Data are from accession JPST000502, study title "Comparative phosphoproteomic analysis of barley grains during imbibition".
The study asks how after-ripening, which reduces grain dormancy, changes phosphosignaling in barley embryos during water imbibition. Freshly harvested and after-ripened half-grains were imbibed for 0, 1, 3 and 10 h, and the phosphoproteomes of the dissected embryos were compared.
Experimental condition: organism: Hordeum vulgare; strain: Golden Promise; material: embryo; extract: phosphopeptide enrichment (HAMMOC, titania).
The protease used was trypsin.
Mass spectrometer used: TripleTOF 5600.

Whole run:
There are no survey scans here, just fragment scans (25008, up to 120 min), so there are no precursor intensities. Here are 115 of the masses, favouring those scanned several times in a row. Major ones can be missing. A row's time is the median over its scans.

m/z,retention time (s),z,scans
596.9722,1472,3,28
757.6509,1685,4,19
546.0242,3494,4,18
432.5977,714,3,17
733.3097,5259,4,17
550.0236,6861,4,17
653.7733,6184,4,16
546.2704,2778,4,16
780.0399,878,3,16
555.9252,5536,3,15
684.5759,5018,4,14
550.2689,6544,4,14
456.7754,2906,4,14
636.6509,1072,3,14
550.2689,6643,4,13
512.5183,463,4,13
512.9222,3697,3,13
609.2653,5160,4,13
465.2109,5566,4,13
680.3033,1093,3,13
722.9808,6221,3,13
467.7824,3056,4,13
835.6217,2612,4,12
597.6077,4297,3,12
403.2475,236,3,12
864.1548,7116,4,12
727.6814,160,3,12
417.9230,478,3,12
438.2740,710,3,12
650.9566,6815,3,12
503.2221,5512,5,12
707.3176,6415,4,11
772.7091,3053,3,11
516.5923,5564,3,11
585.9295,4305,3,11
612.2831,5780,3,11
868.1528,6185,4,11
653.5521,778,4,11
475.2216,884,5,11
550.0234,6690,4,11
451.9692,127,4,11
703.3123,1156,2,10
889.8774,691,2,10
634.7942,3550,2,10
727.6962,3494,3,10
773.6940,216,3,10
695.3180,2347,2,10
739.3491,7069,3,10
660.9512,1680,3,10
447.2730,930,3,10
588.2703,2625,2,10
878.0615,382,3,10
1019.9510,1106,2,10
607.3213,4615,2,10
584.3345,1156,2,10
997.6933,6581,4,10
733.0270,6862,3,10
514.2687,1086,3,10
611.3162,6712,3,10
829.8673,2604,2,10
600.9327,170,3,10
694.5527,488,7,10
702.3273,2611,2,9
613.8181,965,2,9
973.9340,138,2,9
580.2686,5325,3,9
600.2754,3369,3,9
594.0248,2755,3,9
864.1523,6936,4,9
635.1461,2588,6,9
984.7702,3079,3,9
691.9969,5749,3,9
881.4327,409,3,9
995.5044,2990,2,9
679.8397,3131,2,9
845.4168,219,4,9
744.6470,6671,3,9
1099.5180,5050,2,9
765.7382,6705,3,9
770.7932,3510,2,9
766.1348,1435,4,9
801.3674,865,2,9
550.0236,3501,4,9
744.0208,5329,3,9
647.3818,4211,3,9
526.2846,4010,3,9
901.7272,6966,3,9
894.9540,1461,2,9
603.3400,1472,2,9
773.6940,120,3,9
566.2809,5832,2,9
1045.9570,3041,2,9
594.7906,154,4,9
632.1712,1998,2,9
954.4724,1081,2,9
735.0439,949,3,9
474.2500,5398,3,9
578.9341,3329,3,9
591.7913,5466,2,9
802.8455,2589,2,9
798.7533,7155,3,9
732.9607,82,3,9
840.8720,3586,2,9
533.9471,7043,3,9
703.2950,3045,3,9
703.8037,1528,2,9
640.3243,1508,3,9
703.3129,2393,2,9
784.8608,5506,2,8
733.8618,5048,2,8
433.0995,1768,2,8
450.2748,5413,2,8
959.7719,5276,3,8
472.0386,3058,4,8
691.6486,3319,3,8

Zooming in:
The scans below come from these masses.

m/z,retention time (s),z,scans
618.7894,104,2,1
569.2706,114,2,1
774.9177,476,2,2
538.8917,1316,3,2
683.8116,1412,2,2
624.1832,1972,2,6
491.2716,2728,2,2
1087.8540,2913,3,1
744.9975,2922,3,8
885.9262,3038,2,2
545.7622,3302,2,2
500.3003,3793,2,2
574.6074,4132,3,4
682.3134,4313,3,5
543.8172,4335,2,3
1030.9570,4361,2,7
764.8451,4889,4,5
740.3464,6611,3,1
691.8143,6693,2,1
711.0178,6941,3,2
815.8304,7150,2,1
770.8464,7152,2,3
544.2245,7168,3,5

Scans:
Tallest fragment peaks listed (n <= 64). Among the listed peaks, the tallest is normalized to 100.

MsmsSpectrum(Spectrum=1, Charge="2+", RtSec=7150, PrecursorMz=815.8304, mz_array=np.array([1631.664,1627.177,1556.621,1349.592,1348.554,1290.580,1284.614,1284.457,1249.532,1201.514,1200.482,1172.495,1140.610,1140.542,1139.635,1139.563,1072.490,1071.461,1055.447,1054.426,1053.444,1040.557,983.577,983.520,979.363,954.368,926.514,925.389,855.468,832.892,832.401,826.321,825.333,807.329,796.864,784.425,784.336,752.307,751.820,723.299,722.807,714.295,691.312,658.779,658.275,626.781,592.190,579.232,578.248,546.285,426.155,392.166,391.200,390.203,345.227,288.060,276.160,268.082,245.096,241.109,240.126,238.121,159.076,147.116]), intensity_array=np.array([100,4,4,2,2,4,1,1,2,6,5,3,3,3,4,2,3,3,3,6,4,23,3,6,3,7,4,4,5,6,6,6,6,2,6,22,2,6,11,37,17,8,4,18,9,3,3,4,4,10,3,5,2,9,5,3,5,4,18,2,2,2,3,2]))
Sequence: DAPM[Oxidation]FVC[Glutathione]GVNEK, highly likely
Assigned peaks: 147.116 y1; 159.076 a2; 276.160 y2; 390.203 y3; 546.285 y5; 714.295 y10-NH3^2+; 722.807 y10^2+; 807.329 precursor-NH3^2+; 954.368 y6; 1053.444 y7; 1200.482 y8

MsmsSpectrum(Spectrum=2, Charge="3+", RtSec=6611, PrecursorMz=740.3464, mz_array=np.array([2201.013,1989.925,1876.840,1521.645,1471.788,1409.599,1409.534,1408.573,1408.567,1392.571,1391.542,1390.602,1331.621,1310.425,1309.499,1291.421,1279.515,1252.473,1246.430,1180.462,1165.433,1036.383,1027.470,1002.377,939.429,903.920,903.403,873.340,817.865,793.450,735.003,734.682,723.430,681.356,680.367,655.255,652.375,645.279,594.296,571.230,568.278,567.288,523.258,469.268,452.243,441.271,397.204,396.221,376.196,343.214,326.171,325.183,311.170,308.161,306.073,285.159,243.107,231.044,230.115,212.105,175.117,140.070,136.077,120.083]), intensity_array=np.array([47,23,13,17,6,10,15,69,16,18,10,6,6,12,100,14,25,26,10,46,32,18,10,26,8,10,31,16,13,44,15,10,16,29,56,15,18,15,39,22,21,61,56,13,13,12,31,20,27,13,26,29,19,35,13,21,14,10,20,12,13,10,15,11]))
Sequence: not identified

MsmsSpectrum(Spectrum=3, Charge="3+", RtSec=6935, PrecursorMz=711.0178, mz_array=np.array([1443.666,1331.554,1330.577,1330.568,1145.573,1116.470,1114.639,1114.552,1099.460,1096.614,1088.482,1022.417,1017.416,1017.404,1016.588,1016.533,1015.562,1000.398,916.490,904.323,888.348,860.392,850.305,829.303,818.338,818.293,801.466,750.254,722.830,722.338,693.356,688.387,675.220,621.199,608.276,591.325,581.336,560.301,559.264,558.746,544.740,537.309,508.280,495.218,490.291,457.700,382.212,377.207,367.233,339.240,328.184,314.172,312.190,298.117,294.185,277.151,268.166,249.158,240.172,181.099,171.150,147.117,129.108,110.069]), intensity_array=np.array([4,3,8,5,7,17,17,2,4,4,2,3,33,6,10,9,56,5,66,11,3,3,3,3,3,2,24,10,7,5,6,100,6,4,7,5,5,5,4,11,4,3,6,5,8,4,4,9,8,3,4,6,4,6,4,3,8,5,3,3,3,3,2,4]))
Sequence: NC[Glutathione]NLPGIVVDLPTLTEK, highly likely
Assigned peaks: 268.166 int. LPG; 312.190 int. LPT; 314.172 int. VVD; 328.184 int. VDL; 367.233 int. PGIV; 377.207 y3; 490.291 y4; 508.280 y9^2+; 591.325 y5; 688.387 y6; 750.254 b4; 801.466 y7; 829.303 b5-H2O; 904.323 b6; 916.490 y8; 1000.398 b7-NH3; 1015.562 y9; 1017.416 b7; 1088.482 a8; 1096.614 y10-H2O; 1099.460 b8-NH3; 1114.639 y10; 1116.470 b8; 1330.577 b10; 1443.666 b11

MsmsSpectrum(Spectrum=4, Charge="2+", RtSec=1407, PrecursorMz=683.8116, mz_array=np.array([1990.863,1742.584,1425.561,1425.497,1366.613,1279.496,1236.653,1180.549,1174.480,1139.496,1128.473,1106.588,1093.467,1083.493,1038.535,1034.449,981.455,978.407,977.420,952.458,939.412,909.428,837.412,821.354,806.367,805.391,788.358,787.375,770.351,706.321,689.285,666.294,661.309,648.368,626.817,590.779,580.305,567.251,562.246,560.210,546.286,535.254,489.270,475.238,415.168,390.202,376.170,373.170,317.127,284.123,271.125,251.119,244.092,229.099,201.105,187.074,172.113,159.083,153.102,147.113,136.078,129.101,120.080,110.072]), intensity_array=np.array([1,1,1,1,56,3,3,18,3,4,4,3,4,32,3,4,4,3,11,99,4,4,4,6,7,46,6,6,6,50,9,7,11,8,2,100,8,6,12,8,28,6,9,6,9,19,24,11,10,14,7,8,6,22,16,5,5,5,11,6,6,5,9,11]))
Relative to scan 1, this peptide measures about 264.04 Da lighter. The peaks in common include scan 1's y1, y3 and y5. Shifted by that mass, divided by the ion's charge: that scan's y10^2+ to 590.779.
Sequence: DAPMFVC[Carbamidomethyl]GVNEK, almost certain
Assigned peaks: 120.080 immonium F; 129.101 y1-H2O; 147.113 y1; 187.074 b2; 244.092 int. NE; 284.123 b3; 317.127 int. VC[Carbamidomethyl]G; 373.170 y3-NH3; 376.170 int. PMF; 390.202 y3; 415.168 b4; 475.238 int. PMFV; 489.270 y4; 546.286 y5; 590.779 y10^2+; 661.309 b6; 689.285 y6-NH3; 706.321 y6; 787.375 y7-H2O; 788.358 y7-NH3; 805.391 y7; 952.458 y8; 977.420 b9; 1083.493 y9; 1180.549 y10; 1366.613 precursor

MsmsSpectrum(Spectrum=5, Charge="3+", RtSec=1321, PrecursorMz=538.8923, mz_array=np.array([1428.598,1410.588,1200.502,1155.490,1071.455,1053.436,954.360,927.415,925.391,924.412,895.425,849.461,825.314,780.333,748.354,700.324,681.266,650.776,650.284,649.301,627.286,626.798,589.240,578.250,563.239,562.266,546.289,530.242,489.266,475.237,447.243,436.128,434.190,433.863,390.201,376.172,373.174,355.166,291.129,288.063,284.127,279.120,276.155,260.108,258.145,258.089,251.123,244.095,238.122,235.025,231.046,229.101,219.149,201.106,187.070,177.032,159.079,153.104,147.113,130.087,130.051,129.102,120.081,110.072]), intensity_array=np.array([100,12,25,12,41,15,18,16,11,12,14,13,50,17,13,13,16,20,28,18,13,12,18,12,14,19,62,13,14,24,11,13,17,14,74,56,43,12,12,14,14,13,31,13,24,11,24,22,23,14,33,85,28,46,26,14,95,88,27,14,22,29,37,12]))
Against scan 1, the neutral mass is about 15.99 Da lighter. The peaks in common include that scan's y1, y2, y3, y5, y6, y7 and y8.
Sequence: DAPMFVC[Glutathione]GVNEK, highly likely
Assigned peaks: 120.081 immonium F; 129.102 y1-H2O; 130.087 y1-NH3; 147.113 y1; 159.079 a2; 187.070 b2; 258.145 y2-H2O; 276.155 y2; 284.127 b3; 373.174 y3-NH3; 376.172 int. PMF; 390.201 y3; 475.237 int. PMFV; 489.266 y4; 546.289 y5; 954.360 y6; 1053.436 y7; 1200.502 y8; 1410.588 y10-H2O; 1428.598 y10

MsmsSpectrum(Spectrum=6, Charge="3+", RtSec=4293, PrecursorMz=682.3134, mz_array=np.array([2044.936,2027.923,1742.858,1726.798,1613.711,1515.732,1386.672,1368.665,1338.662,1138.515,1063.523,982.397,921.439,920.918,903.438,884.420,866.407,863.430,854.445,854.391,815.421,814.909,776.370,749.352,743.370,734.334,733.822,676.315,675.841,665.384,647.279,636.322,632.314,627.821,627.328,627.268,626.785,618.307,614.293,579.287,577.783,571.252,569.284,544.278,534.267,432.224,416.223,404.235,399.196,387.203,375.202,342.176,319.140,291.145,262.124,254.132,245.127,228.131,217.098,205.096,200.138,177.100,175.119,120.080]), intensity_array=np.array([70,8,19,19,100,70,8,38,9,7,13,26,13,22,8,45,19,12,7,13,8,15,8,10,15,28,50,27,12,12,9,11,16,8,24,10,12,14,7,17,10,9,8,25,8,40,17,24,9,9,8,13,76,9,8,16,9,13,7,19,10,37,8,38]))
Sequence: GFNLFDVNRPSSS[Phospho]GAGPSR, about even; GFNLFDVNRPSS[Phospho]SGAGPSR, less likely; GFNLFDVNRPS[Phospho]SSGAGPSR, less likely
Assigned peaks under the best match: 120.080 immonium F; 175.119 y1; 177.100 a2; 205.096 b2; 245.127 y2-NH3; 291.145 a3; 319.140 b3; 342.176 y3-NH3; 375.202 int. FNL; 399.196 y4-NH3; 416.223 y4; 432.224 b4; 544.278 y6; 577.783 y12-H3PO4^2+; 579.287 b5; 626.785 y12^2+; 627.328 y13-H3PO4^2+; 676.315 y13^2+; 733.822 y14^2+; 776.370 b7-NH3; 814.909 y16-H3PO4^2+; 884.420 y10-H3PO4; 920.918 y17^2+; 982.397 y10; 1063.523 b9; 1138.515 y11; 1368.665 y14-H3PO4; 1515.732 y15-H3PO4; 1613.711 y15; 1726.798 y16; 1742.858 y17-H3PO4

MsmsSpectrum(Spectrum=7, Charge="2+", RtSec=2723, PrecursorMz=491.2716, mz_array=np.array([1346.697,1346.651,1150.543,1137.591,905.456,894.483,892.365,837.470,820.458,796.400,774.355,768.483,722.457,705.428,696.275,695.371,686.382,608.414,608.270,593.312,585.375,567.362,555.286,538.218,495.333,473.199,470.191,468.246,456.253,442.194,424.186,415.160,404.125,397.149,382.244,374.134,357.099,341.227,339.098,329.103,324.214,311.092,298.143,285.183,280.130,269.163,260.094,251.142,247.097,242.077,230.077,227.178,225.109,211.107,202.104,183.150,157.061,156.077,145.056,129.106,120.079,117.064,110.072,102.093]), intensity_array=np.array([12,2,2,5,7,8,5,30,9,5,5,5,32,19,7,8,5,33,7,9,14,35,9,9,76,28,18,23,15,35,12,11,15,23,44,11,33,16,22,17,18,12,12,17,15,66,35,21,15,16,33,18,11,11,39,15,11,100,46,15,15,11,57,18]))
Sequence: SGDNLLLLH, almost certain
Assigned peaks: 110.072 immonium H; 117.064 a2; 156.077 y1; 227.178 int. LL; 230.077 int. DN; 242.077 b3-H2O; 269.163 y2; 357.099 b4-NH3; 374.134 b4; 382.244 y3; 470.191 b5-NH3; 495.333 y4; 608.414 y5; 695.371 b7-H2O; 705.428 y6-NH3; 722.457 y6; 820.458 y7-NH3; 837.470 y7

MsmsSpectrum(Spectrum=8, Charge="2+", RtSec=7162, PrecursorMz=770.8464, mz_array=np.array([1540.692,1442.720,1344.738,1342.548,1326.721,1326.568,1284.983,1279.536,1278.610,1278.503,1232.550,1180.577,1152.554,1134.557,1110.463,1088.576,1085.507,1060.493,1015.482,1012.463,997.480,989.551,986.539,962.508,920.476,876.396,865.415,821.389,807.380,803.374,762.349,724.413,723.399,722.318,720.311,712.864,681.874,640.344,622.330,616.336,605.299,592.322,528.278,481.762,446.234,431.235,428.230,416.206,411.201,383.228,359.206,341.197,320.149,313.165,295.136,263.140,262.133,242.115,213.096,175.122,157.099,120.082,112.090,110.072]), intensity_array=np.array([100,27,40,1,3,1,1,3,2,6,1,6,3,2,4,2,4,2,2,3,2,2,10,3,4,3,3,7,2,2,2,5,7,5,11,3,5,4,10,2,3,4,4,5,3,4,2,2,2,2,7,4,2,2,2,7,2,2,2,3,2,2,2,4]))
Sequence: LSLS[Phospho]PSRPPS[Phospho]PSR, more likely than not; LS[Phospho]LSPSRPPS[Phospho]PSR, less likely
Assigned peaks under the best match: 175.122 y1; 341.197 y3-H2O; 359.206 y3; 383.228 b4-H3PO4; 411.201 b7^2+; 428.230 y4-H3PO4; 481.762 y9-H3PO4^2+; 622.330 y6-H3PO4; 720.311 y6; 762.349 precursor-NH3^2+; 803.374 b7-H2O; 821.389 b7; 876.396 y7; 962.508 y9-H3PO4; 997.480 b9-H2O; 1015.482 b9; 1060.493 y9; 1279.536 b11; 1540.692 precursor

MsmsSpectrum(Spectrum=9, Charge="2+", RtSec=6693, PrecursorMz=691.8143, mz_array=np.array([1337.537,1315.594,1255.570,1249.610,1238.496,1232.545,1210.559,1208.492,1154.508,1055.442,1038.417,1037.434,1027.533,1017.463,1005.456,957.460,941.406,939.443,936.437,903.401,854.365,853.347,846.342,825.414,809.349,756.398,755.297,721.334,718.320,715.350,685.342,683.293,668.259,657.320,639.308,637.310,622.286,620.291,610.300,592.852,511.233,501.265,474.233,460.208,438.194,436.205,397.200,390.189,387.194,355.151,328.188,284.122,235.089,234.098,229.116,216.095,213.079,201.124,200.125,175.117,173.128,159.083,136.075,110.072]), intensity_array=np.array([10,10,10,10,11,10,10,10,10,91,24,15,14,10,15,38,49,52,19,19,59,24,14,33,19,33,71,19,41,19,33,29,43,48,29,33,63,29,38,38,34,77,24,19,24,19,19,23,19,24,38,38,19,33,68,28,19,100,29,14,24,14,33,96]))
Sequence: DLVNSVSS[Phospho]PDAAK, highly likely
Assigned peaks: 201.124 a2; 229.116 b2; 284.122 int. PDA; 328.188 b3; 387.194 y4-NH3; 501.265 y5; 657.320 y7-H3PO4; 668.259 y6; 683.293 precursor-NH3^2+; 715.350 b7; 755.297 y7; 756.398 y8-H3PO4; 854.365 y8; 941.406 y9; 957.460 y10-H3PO4; 1037.434 y10-H2O; 1038.417 y10-NH3; 1055.442 y10; 1154.508 y11

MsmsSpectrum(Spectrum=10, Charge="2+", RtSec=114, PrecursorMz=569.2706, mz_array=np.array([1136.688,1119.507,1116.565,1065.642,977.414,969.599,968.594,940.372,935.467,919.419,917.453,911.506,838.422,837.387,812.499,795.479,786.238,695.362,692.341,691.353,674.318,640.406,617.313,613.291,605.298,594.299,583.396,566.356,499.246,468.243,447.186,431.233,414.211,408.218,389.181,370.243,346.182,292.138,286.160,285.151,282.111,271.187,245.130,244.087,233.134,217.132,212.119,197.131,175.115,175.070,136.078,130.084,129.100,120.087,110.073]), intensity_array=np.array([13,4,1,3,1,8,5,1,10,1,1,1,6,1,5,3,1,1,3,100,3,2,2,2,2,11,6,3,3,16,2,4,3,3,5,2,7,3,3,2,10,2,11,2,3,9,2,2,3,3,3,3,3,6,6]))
Sequence: DSPFPYQGAR, almost certain
Assigned peaks: 136.078 immonium Y; 175.070 a2; 175.115 y1; 217.132 int. PF-CO; 245.130 int. PF; 282.111 b3-H2O; 346.182 y6^2+; 389.181 int. PYQ; 414.211 y4-NH3; 431.233 y4; 447.186 b4; 468.243 y8^2+; 594.299 y5; 674.318 y6-NH3; 691.353 y6; 838.422 y7; 935.467 y8

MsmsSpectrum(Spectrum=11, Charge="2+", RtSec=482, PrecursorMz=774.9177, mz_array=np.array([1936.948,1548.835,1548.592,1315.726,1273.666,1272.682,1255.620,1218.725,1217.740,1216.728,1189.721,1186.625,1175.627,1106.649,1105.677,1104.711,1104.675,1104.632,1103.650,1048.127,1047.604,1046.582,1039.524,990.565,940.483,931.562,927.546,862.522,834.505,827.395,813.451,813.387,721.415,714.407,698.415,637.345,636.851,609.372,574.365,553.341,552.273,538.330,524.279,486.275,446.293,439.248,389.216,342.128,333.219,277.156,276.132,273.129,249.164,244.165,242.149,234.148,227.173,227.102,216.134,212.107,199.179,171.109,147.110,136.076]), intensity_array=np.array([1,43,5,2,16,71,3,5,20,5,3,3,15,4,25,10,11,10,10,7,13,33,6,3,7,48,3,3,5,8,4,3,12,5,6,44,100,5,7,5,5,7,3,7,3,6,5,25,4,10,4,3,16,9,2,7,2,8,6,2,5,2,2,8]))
Sequence: YLPEDPLFQLVSK, almost certain
Assigned peaks: 136.076 immonium Y; 147.110 y1; 216.134 y2-H2O; 227.102 int. PE; 234.148 y2; 242.149 int. QL; 249.164 a2; 276.132 int. FQ; 277.156 b2; 333.219 y3; 342.128 int. PED; 389.216 int. LFQ; 446.293 y4; 486.275 int. PLFQ; 574.365 y5; 636.851 y11^2+; 721.415 y6; 834.505 y7; 931.562 y8; 1046.582 y9; 1175.627 y10; 1272.682 y11; 1548.835 precursor

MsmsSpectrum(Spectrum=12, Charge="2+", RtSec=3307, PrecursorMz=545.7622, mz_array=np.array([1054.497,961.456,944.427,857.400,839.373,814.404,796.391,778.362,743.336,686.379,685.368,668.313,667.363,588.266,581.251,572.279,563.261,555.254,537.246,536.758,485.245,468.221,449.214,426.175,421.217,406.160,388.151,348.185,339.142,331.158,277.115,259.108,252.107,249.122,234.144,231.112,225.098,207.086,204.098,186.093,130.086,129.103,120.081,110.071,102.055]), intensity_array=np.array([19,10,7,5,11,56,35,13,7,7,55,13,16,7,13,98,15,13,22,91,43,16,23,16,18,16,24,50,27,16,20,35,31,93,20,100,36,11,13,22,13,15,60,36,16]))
Sequence: EFELSHNSK, almost certain
Assigned peaks: 102.055 a1; 110.071 immonium H; 120.081 immonium F; 129.103 y1-H2O; 130.086 y1-NH3; 207.086 int. SH-H2O; 225.098 int. SH; 234.144 y2; 249.122 a2; 252.107 int. HN; 259.108 b2-H2O; 277.115 b2; 331.158 y3-NH3; 339.142 int. SHN; 348.185 y3; 388.151 b3-H2O; 406.160 b3; 426.175 int. SHNS; 468.221 y4-NH3; 485.245 y4; 536.758 precursor-H2O^2+; 537.246 precursor-NH3^2+; 555.254 y5-NH3; 572.279 y5; 588.266 b5-H2O; 667.363 y6-H2O; 685.368 y6; 743.336 b6; 796.391 y7-H2O; 814.404 y7; 839.373 b7-H2O; 944.427 b8; 961.456 y8

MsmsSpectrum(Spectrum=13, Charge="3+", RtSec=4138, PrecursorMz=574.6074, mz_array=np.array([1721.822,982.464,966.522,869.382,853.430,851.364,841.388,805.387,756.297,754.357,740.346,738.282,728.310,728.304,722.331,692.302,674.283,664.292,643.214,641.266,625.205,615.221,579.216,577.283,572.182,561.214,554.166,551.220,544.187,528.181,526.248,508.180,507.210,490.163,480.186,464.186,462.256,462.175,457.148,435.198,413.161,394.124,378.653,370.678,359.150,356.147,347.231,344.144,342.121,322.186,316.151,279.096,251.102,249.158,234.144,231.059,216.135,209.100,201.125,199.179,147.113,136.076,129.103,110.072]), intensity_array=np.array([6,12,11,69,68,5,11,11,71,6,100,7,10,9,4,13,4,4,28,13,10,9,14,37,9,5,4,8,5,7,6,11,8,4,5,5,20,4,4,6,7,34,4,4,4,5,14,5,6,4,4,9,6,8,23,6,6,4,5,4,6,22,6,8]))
Sequence: DN[Deamidated]GM[Oxidation]HALIIYDDLSK, highly likely; DN[Deamidated]GMH[Oxidation]ALIIYDDLSK, less likely
Assigned peaks under the best match: 110.072 immonium H; 129.103 y1-H2O; 136.076 immonium Y; 147.113 y1; 201.125 int. LS; 216.135 y2-H2O; 231.059 b2; 234.144 y2; 251.102 int. YD-CO; 279.096 int. YD; 316.151 int. DLS; 322.186 int. HAL; 342.121 int. GM[Oxidation]H; 344.144 int. DDL; 347.231 y3; 370.678 y6^2+; 378.653 b7^2+; 394.124 int. YDD; 413.161 int. GM[Oxidation]HA; 435.198 b8^2+; 457.148 int. N[Deamidated]GM[Oxidation]H; 462.256 y4; 507.210 int. IYDD; 508.180 b5-CH4SO; 544.187 a5; 554.166 b5-H2O; 572.182 b5; 577.283 y5; 579.216 b6-CH4SO; 615.221 a6; 625.205 b6-H2O; 643.214 b6; 692.302 b7-CH4SO; 722.331 y6-H2O; 728.304 a7; 738.282 b7-H2O; 740.346 y6; 756.297 b7; 805.387 b8-CH4SO; 841.388 a8; 851.364 b8-H2O; 853.430 y7; 869.382 b8; 966.522 y8; 982.464 b9

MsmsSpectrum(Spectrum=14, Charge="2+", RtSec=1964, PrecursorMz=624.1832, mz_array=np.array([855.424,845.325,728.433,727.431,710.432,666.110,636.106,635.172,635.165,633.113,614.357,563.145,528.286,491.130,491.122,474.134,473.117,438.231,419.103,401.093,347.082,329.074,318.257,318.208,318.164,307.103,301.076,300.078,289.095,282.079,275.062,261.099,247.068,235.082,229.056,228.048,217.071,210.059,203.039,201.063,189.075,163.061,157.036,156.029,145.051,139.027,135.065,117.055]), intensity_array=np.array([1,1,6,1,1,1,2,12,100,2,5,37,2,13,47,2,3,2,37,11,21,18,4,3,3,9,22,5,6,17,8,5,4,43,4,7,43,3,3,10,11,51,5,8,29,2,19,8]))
Sequence: unidentified

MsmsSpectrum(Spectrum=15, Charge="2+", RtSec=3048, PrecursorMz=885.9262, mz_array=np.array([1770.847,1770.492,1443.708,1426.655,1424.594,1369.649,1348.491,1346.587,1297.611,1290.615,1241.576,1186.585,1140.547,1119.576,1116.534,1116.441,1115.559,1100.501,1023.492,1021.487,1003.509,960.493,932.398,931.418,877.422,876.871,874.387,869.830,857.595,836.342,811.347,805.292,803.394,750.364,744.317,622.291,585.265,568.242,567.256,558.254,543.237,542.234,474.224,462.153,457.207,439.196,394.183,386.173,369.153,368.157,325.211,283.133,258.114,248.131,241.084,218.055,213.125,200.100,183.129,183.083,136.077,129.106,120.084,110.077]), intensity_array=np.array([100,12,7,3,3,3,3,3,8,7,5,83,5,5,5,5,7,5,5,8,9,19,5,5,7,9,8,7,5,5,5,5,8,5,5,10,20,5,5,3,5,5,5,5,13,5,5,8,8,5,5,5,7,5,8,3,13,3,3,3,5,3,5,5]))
Sequence: AQQEQPEPIQYGHVF, almost certain
Assigned peaks: 136.077 immonium Y; 200.100 b2; 439.196 b4-H2O; 457.207 b4; 567.256 b5-H2O; 568.242 b5-NH3; 585.265 b5; 622.291 y5; 750.364 y6; 803.394 b14^2+; 811.347 b7; 877.422 precursor-NH3^2+; 960.493 y8; 1021.487 b9; 1186.585 y10; 1297.611 y11-NH3; 1369.649 b12; 1426.655 y12-NH3; 1443.708 y12; 1770.847 precursor

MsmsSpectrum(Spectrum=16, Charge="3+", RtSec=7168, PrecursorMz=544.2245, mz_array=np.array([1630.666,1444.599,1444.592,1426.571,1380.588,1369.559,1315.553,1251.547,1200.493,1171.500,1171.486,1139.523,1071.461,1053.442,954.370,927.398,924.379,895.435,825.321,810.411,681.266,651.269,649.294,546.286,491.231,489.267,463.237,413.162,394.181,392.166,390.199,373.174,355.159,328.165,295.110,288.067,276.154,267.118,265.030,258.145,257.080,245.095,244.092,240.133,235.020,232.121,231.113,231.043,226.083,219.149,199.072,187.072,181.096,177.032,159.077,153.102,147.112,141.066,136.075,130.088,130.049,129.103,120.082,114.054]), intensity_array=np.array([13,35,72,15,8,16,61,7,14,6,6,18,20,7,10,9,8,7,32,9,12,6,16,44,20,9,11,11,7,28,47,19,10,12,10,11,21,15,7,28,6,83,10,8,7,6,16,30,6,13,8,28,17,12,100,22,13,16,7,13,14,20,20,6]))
Same neutral mass as scan 1, at another charge and at about the same time. The peaks in common include scan 1's y1, y2, y3, y5, y6, y7 and y8.
Sequence: DAPM[Oxidation]FVC[Glutathione]GVNEK, more likely than not
Assigned peaks: 120.082 immonium F; 129.103 y1-H2O; 130.088 y1-NH3; 147.112 y1; 159.077 a2; 187.072 b2; 258.145 y2-H2O; 276.154 y2; 373.174 y3-NH3; 390.199 y3; 392.166 int. PM[Oxidation]F; 394.181 int. M[Oxidation]FV; 489.267 y4; 491.231 int. PM[Oxidation]FV; 546.286 y5; 954.370 y6; 1053.442 y7; 1200.493 y8; 1380.588 y10-CH4SO; 1426.571 y10-H2O; 1444.592 y10; 1630.666 precursor

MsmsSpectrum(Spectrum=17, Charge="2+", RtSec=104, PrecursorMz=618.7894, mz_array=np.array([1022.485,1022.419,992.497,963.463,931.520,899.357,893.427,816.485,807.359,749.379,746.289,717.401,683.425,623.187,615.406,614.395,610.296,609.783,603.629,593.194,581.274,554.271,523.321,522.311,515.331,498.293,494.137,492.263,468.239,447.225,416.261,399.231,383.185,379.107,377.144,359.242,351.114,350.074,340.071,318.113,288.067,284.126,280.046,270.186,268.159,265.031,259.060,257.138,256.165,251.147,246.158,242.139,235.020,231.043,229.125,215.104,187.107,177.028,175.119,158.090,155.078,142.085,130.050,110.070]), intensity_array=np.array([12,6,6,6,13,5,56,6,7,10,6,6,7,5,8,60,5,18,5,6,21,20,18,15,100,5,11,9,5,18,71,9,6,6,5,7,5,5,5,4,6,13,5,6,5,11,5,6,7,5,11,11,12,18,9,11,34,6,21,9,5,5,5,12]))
Sequence: DVC[Glutathione]VVGIAR, highly likely
Assigned peaks: 158.090 y1-NH3; 175.119 y1; 187.107 a2; 215.104 b2; 246.158 y2; 256.165 int. VVG; 359.242 y3; 399.231 y4-NH3; 416.261 y4; 515.331 y5; 609.783 precursor-H2O^2+; 614.395 y6; 623.187 b3; 1022.485 y7

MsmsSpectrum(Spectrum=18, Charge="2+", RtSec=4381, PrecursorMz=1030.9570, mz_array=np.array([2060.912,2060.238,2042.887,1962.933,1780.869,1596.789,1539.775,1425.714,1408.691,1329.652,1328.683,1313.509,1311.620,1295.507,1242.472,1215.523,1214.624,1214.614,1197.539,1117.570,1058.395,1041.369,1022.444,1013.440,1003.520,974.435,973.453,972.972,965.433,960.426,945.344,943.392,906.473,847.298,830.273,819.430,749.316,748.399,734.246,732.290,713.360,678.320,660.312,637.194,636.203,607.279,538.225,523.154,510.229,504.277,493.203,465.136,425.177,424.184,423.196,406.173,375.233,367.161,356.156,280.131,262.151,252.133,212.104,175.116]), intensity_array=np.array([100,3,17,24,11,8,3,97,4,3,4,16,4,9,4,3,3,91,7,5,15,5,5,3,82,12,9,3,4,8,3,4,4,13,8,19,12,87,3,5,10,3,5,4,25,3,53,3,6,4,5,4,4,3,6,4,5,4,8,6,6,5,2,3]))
Sequence: [Acetyl]-AS[Phospho]PSGNPNPNPSAPFELSR, highly likely
Assigned peaks: 175.116 y1; 212.104 int. NP; 262.151 y2; 280.131 b3-H3PO4; 356.156 int. PSGN; 367.161 b4-H3PO4; 375.233 y3; 423.196 int. NPNP; 424.184 b5-H3PO4; 465.136 b4; 504.277 y4; 538.225 b6-H3PO4; 636.203 b6; 713.360 y13^2+; 748.399 y6; 749.316 b8-H3PO4; 819.430 y7; 830.273 b8-NH3; 847.298 b8; 906.473 y8; 960.426 b10-H3PO4; 965.433 y18-H2O^2+; 974.435 y18^2+; 1003.520 y9; 1022.444 precursor-NH3^2+; 1041.369 b10-NH3; 1058.395 b10; 1117.570 y10; 1214.614 y11; 1215.523 b13-H3PO4; 1242.472 b12; 1295.507 b13-H2O; 1311.620 y12-NH3; 1313.509 b13; 1328.683 y12; 1408.691 y13-NH3; 1425.714 y13; 1539.775 y14; 1596.789 y15; 1780.869 y17; 2060.912 precursor

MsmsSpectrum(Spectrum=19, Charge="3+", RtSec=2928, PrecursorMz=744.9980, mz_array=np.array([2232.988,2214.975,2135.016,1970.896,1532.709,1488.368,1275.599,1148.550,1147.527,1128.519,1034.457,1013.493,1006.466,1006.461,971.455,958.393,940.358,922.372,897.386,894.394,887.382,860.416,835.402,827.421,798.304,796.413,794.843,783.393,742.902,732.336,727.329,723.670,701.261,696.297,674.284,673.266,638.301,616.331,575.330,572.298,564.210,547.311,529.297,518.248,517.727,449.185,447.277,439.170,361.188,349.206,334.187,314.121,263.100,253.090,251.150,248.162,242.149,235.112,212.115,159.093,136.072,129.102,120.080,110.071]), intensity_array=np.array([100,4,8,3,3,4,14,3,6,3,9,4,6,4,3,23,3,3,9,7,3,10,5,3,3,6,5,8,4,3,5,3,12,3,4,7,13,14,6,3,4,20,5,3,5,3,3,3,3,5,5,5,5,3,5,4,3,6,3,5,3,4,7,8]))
Sequence: FDWDHPVHLQPM[Oxidation]S[Phospho]PTTTK, almost certain
Assigned peaks: 110.071 immonium H; 120.080 immonium F; 129.102 y1-H2O; 159.093 immonium W; 235.112 a2; 242.149 int. LQ; 248.162 y2; 251.150 int. HL; 263.100 b2; 334.187 int. HPV; 349.206 y3; 439.170 int. WDH; 449.185 b3; 517.727 b8^2+; 529.297 y5-H2O; 547.311 y5; 564.210 b4; 575.330 int. PVHLQ; 616.331 y6-H3PO4; 638.301 b10^2+; 696.297 y6-H2O; 701.261 b5; 723.670 precursor-CH4SO^3+; 794.843 b13-H3PO4^2+; 835.402 y14^2+; 860.416 y8-H3PO4; 894.394 y8-CH4SO; 897.386 b7; 958.393 y8; 1006.461 a8; 1034.457 b8; 1147.527 b9; 1275.599 b10; 1532.709 y13; 1970.896 y16; 2232.988 precursor

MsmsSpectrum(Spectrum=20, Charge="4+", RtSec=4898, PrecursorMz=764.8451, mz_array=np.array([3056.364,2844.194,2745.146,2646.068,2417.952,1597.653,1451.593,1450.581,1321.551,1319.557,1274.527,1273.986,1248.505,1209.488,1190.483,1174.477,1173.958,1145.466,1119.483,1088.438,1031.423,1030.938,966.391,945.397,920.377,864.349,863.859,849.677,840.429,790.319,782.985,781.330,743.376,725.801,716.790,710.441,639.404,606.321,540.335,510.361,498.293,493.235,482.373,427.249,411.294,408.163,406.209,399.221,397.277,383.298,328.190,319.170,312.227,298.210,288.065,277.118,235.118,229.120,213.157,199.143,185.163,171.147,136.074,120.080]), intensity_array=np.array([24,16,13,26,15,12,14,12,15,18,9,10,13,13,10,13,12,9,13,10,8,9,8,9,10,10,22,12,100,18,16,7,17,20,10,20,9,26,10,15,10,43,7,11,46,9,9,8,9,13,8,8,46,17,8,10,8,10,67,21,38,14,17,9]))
Sequence: not identified

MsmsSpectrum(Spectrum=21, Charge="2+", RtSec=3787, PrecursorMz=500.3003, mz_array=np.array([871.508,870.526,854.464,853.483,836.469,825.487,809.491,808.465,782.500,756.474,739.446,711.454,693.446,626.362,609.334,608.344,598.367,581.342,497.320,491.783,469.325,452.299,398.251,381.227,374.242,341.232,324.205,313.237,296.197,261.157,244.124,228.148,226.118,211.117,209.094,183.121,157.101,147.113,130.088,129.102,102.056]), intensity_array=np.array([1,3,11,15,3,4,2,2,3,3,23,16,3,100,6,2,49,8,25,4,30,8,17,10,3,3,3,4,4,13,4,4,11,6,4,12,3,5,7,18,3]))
Sequence: RAIGVEINK, almost certain
Assigned peaks: 102.056 immonium E; 129.102 y1-H2O; 130.088 y1-NH3; 147.113 y1; 211.117 b2-NH3; 228.148 b2; 261.157 y2; 313.237 a3; 324.205 b3-NH3; 341.232 b3; 374.242 y3; 381.227 b4-NH3; 398.251 b4; 469.325 a5; 491.783 precursor-NH3^2+; 497.320 b5; 598.367 a6; 608.344 b6-H2O; 609.334 b6-NH3; 626.362 b6; 711.454 a7; 739.446 b7; 825.487 y8-H2O; 836.469 b8-NH3; 853.483 b8

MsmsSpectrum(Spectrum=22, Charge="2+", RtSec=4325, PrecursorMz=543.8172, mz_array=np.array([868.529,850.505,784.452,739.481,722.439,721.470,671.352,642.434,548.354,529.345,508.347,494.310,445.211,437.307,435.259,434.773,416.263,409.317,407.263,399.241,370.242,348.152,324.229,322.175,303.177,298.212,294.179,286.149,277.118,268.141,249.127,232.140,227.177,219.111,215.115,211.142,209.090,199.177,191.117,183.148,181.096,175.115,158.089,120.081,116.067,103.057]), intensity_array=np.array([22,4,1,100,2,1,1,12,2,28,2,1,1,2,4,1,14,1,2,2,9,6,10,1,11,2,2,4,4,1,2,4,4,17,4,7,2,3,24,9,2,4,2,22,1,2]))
Sequence: AFEPILLAGR, almost certain
Assigned peaks: 120.081 immonium F; 158.089 y1-NH3; 191.117 a2; 215.115 y2-NH3; 219.111 b2; 227.177 int. IL; 232.140 y2; 277.118 int. FE; 286.149 y3-NH3; 298.212 int. LLA; 303.177 y3; 324.229 int. PIL; 348.152 b3; 370.242 y7^2+; 399.241 y4-NH3; 416.263 y4; 434.773 y8^2+; 445.211 b4; 508.347 int. PILLA; 529.345 y5; 642.434 y6; 739.481 y7; 784.452 b7; 850.505 y8-H2O; 868.529 y8

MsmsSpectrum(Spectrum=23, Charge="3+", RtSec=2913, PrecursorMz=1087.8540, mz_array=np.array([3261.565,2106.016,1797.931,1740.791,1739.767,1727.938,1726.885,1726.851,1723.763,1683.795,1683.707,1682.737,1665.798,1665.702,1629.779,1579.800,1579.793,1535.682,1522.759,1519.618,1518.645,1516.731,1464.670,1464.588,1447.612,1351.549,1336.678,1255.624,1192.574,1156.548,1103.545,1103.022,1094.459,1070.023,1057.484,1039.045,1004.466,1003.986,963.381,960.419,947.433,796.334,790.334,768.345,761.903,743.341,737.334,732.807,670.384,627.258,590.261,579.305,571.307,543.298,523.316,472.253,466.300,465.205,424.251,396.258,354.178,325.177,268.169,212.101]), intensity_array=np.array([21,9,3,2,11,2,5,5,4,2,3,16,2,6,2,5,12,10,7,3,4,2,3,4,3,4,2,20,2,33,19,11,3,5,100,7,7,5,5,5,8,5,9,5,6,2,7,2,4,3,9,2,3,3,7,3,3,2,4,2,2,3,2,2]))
Sequence: NVDNFFNENEQLAFGPGLVVPGIYYSDDK, almost certain
Assigned peaks: 268.169 int. PGL; 466.300 int. PGLVV; 590.261 b5; 627.258 y5; 737.334 b6; 761.903 y14^2+; 790.334 y6; 960.419 y8; 963.381 b8-NH3; 1057.484 y9; 1094.459 b9; 1156.548 y10; 1255.624 y11; 1351.549 b11; 1447.612 b12-NH3; 1518.645 b13-NH3; 1522.759 y14; 1535.682 b13; 1579.800 y15; 1665.702 b14-NH3; 1682.737 b14; 1726.885 y16; 1739.767 b15; 1797.931 y17; 2106.016 b19; 3261.565 precursor

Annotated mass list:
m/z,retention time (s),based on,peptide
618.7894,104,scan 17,DVC[Glutathione]VVGIAR
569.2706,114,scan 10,DSPFPYQGAR
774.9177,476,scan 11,YLPEDPLFQLVSK
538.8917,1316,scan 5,DAPMFVC[Glutathione]GVNEK
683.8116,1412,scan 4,DAPMFVC[Carbamidomethyl]GVNEK
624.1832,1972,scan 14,unknown
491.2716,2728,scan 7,SGDNLLLLH
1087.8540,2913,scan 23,NVDNFFNENEQLAFGPGLVVPGIYYSDDK
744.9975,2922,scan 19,FDWDHPVHLQPM[Oxidation]S[Phospho]PTTTK
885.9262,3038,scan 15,AQQEQPEPIQYGHVF
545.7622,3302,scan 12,EFELSHNSK
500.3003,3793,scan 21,RAIGVEINK
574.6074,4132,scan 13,DN[Deamidated]GM[Oxidation]HALIIYDDLSK (site uncertain)
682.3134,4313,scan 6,GFNLFDVNRPSSS[Phospho]GAGPSR (site uncertain)
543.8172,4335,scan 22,AFEPILLAGR
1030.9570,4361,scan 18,[Acetyl]-AS[Phospho]PSGNPNPNPSAPFELSR
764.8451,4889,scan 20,unknown
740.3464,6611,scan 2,unknown
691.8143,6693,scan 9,DLVNSVSS[Phospho]PDAAK
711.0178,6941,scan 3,NC[Glutathione]NLPGIVVDLPTLTEK
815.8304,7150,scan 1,DAPM[Oxidation]FVC[Glutathione]GVNEK
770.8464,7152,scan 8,LSLS[Phospho]PSRPPS[Phospho]PSR (site uncertain)
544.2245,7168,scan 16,DAPM[Oxidation]FVC[Glutathione]GVNEK (uncertain)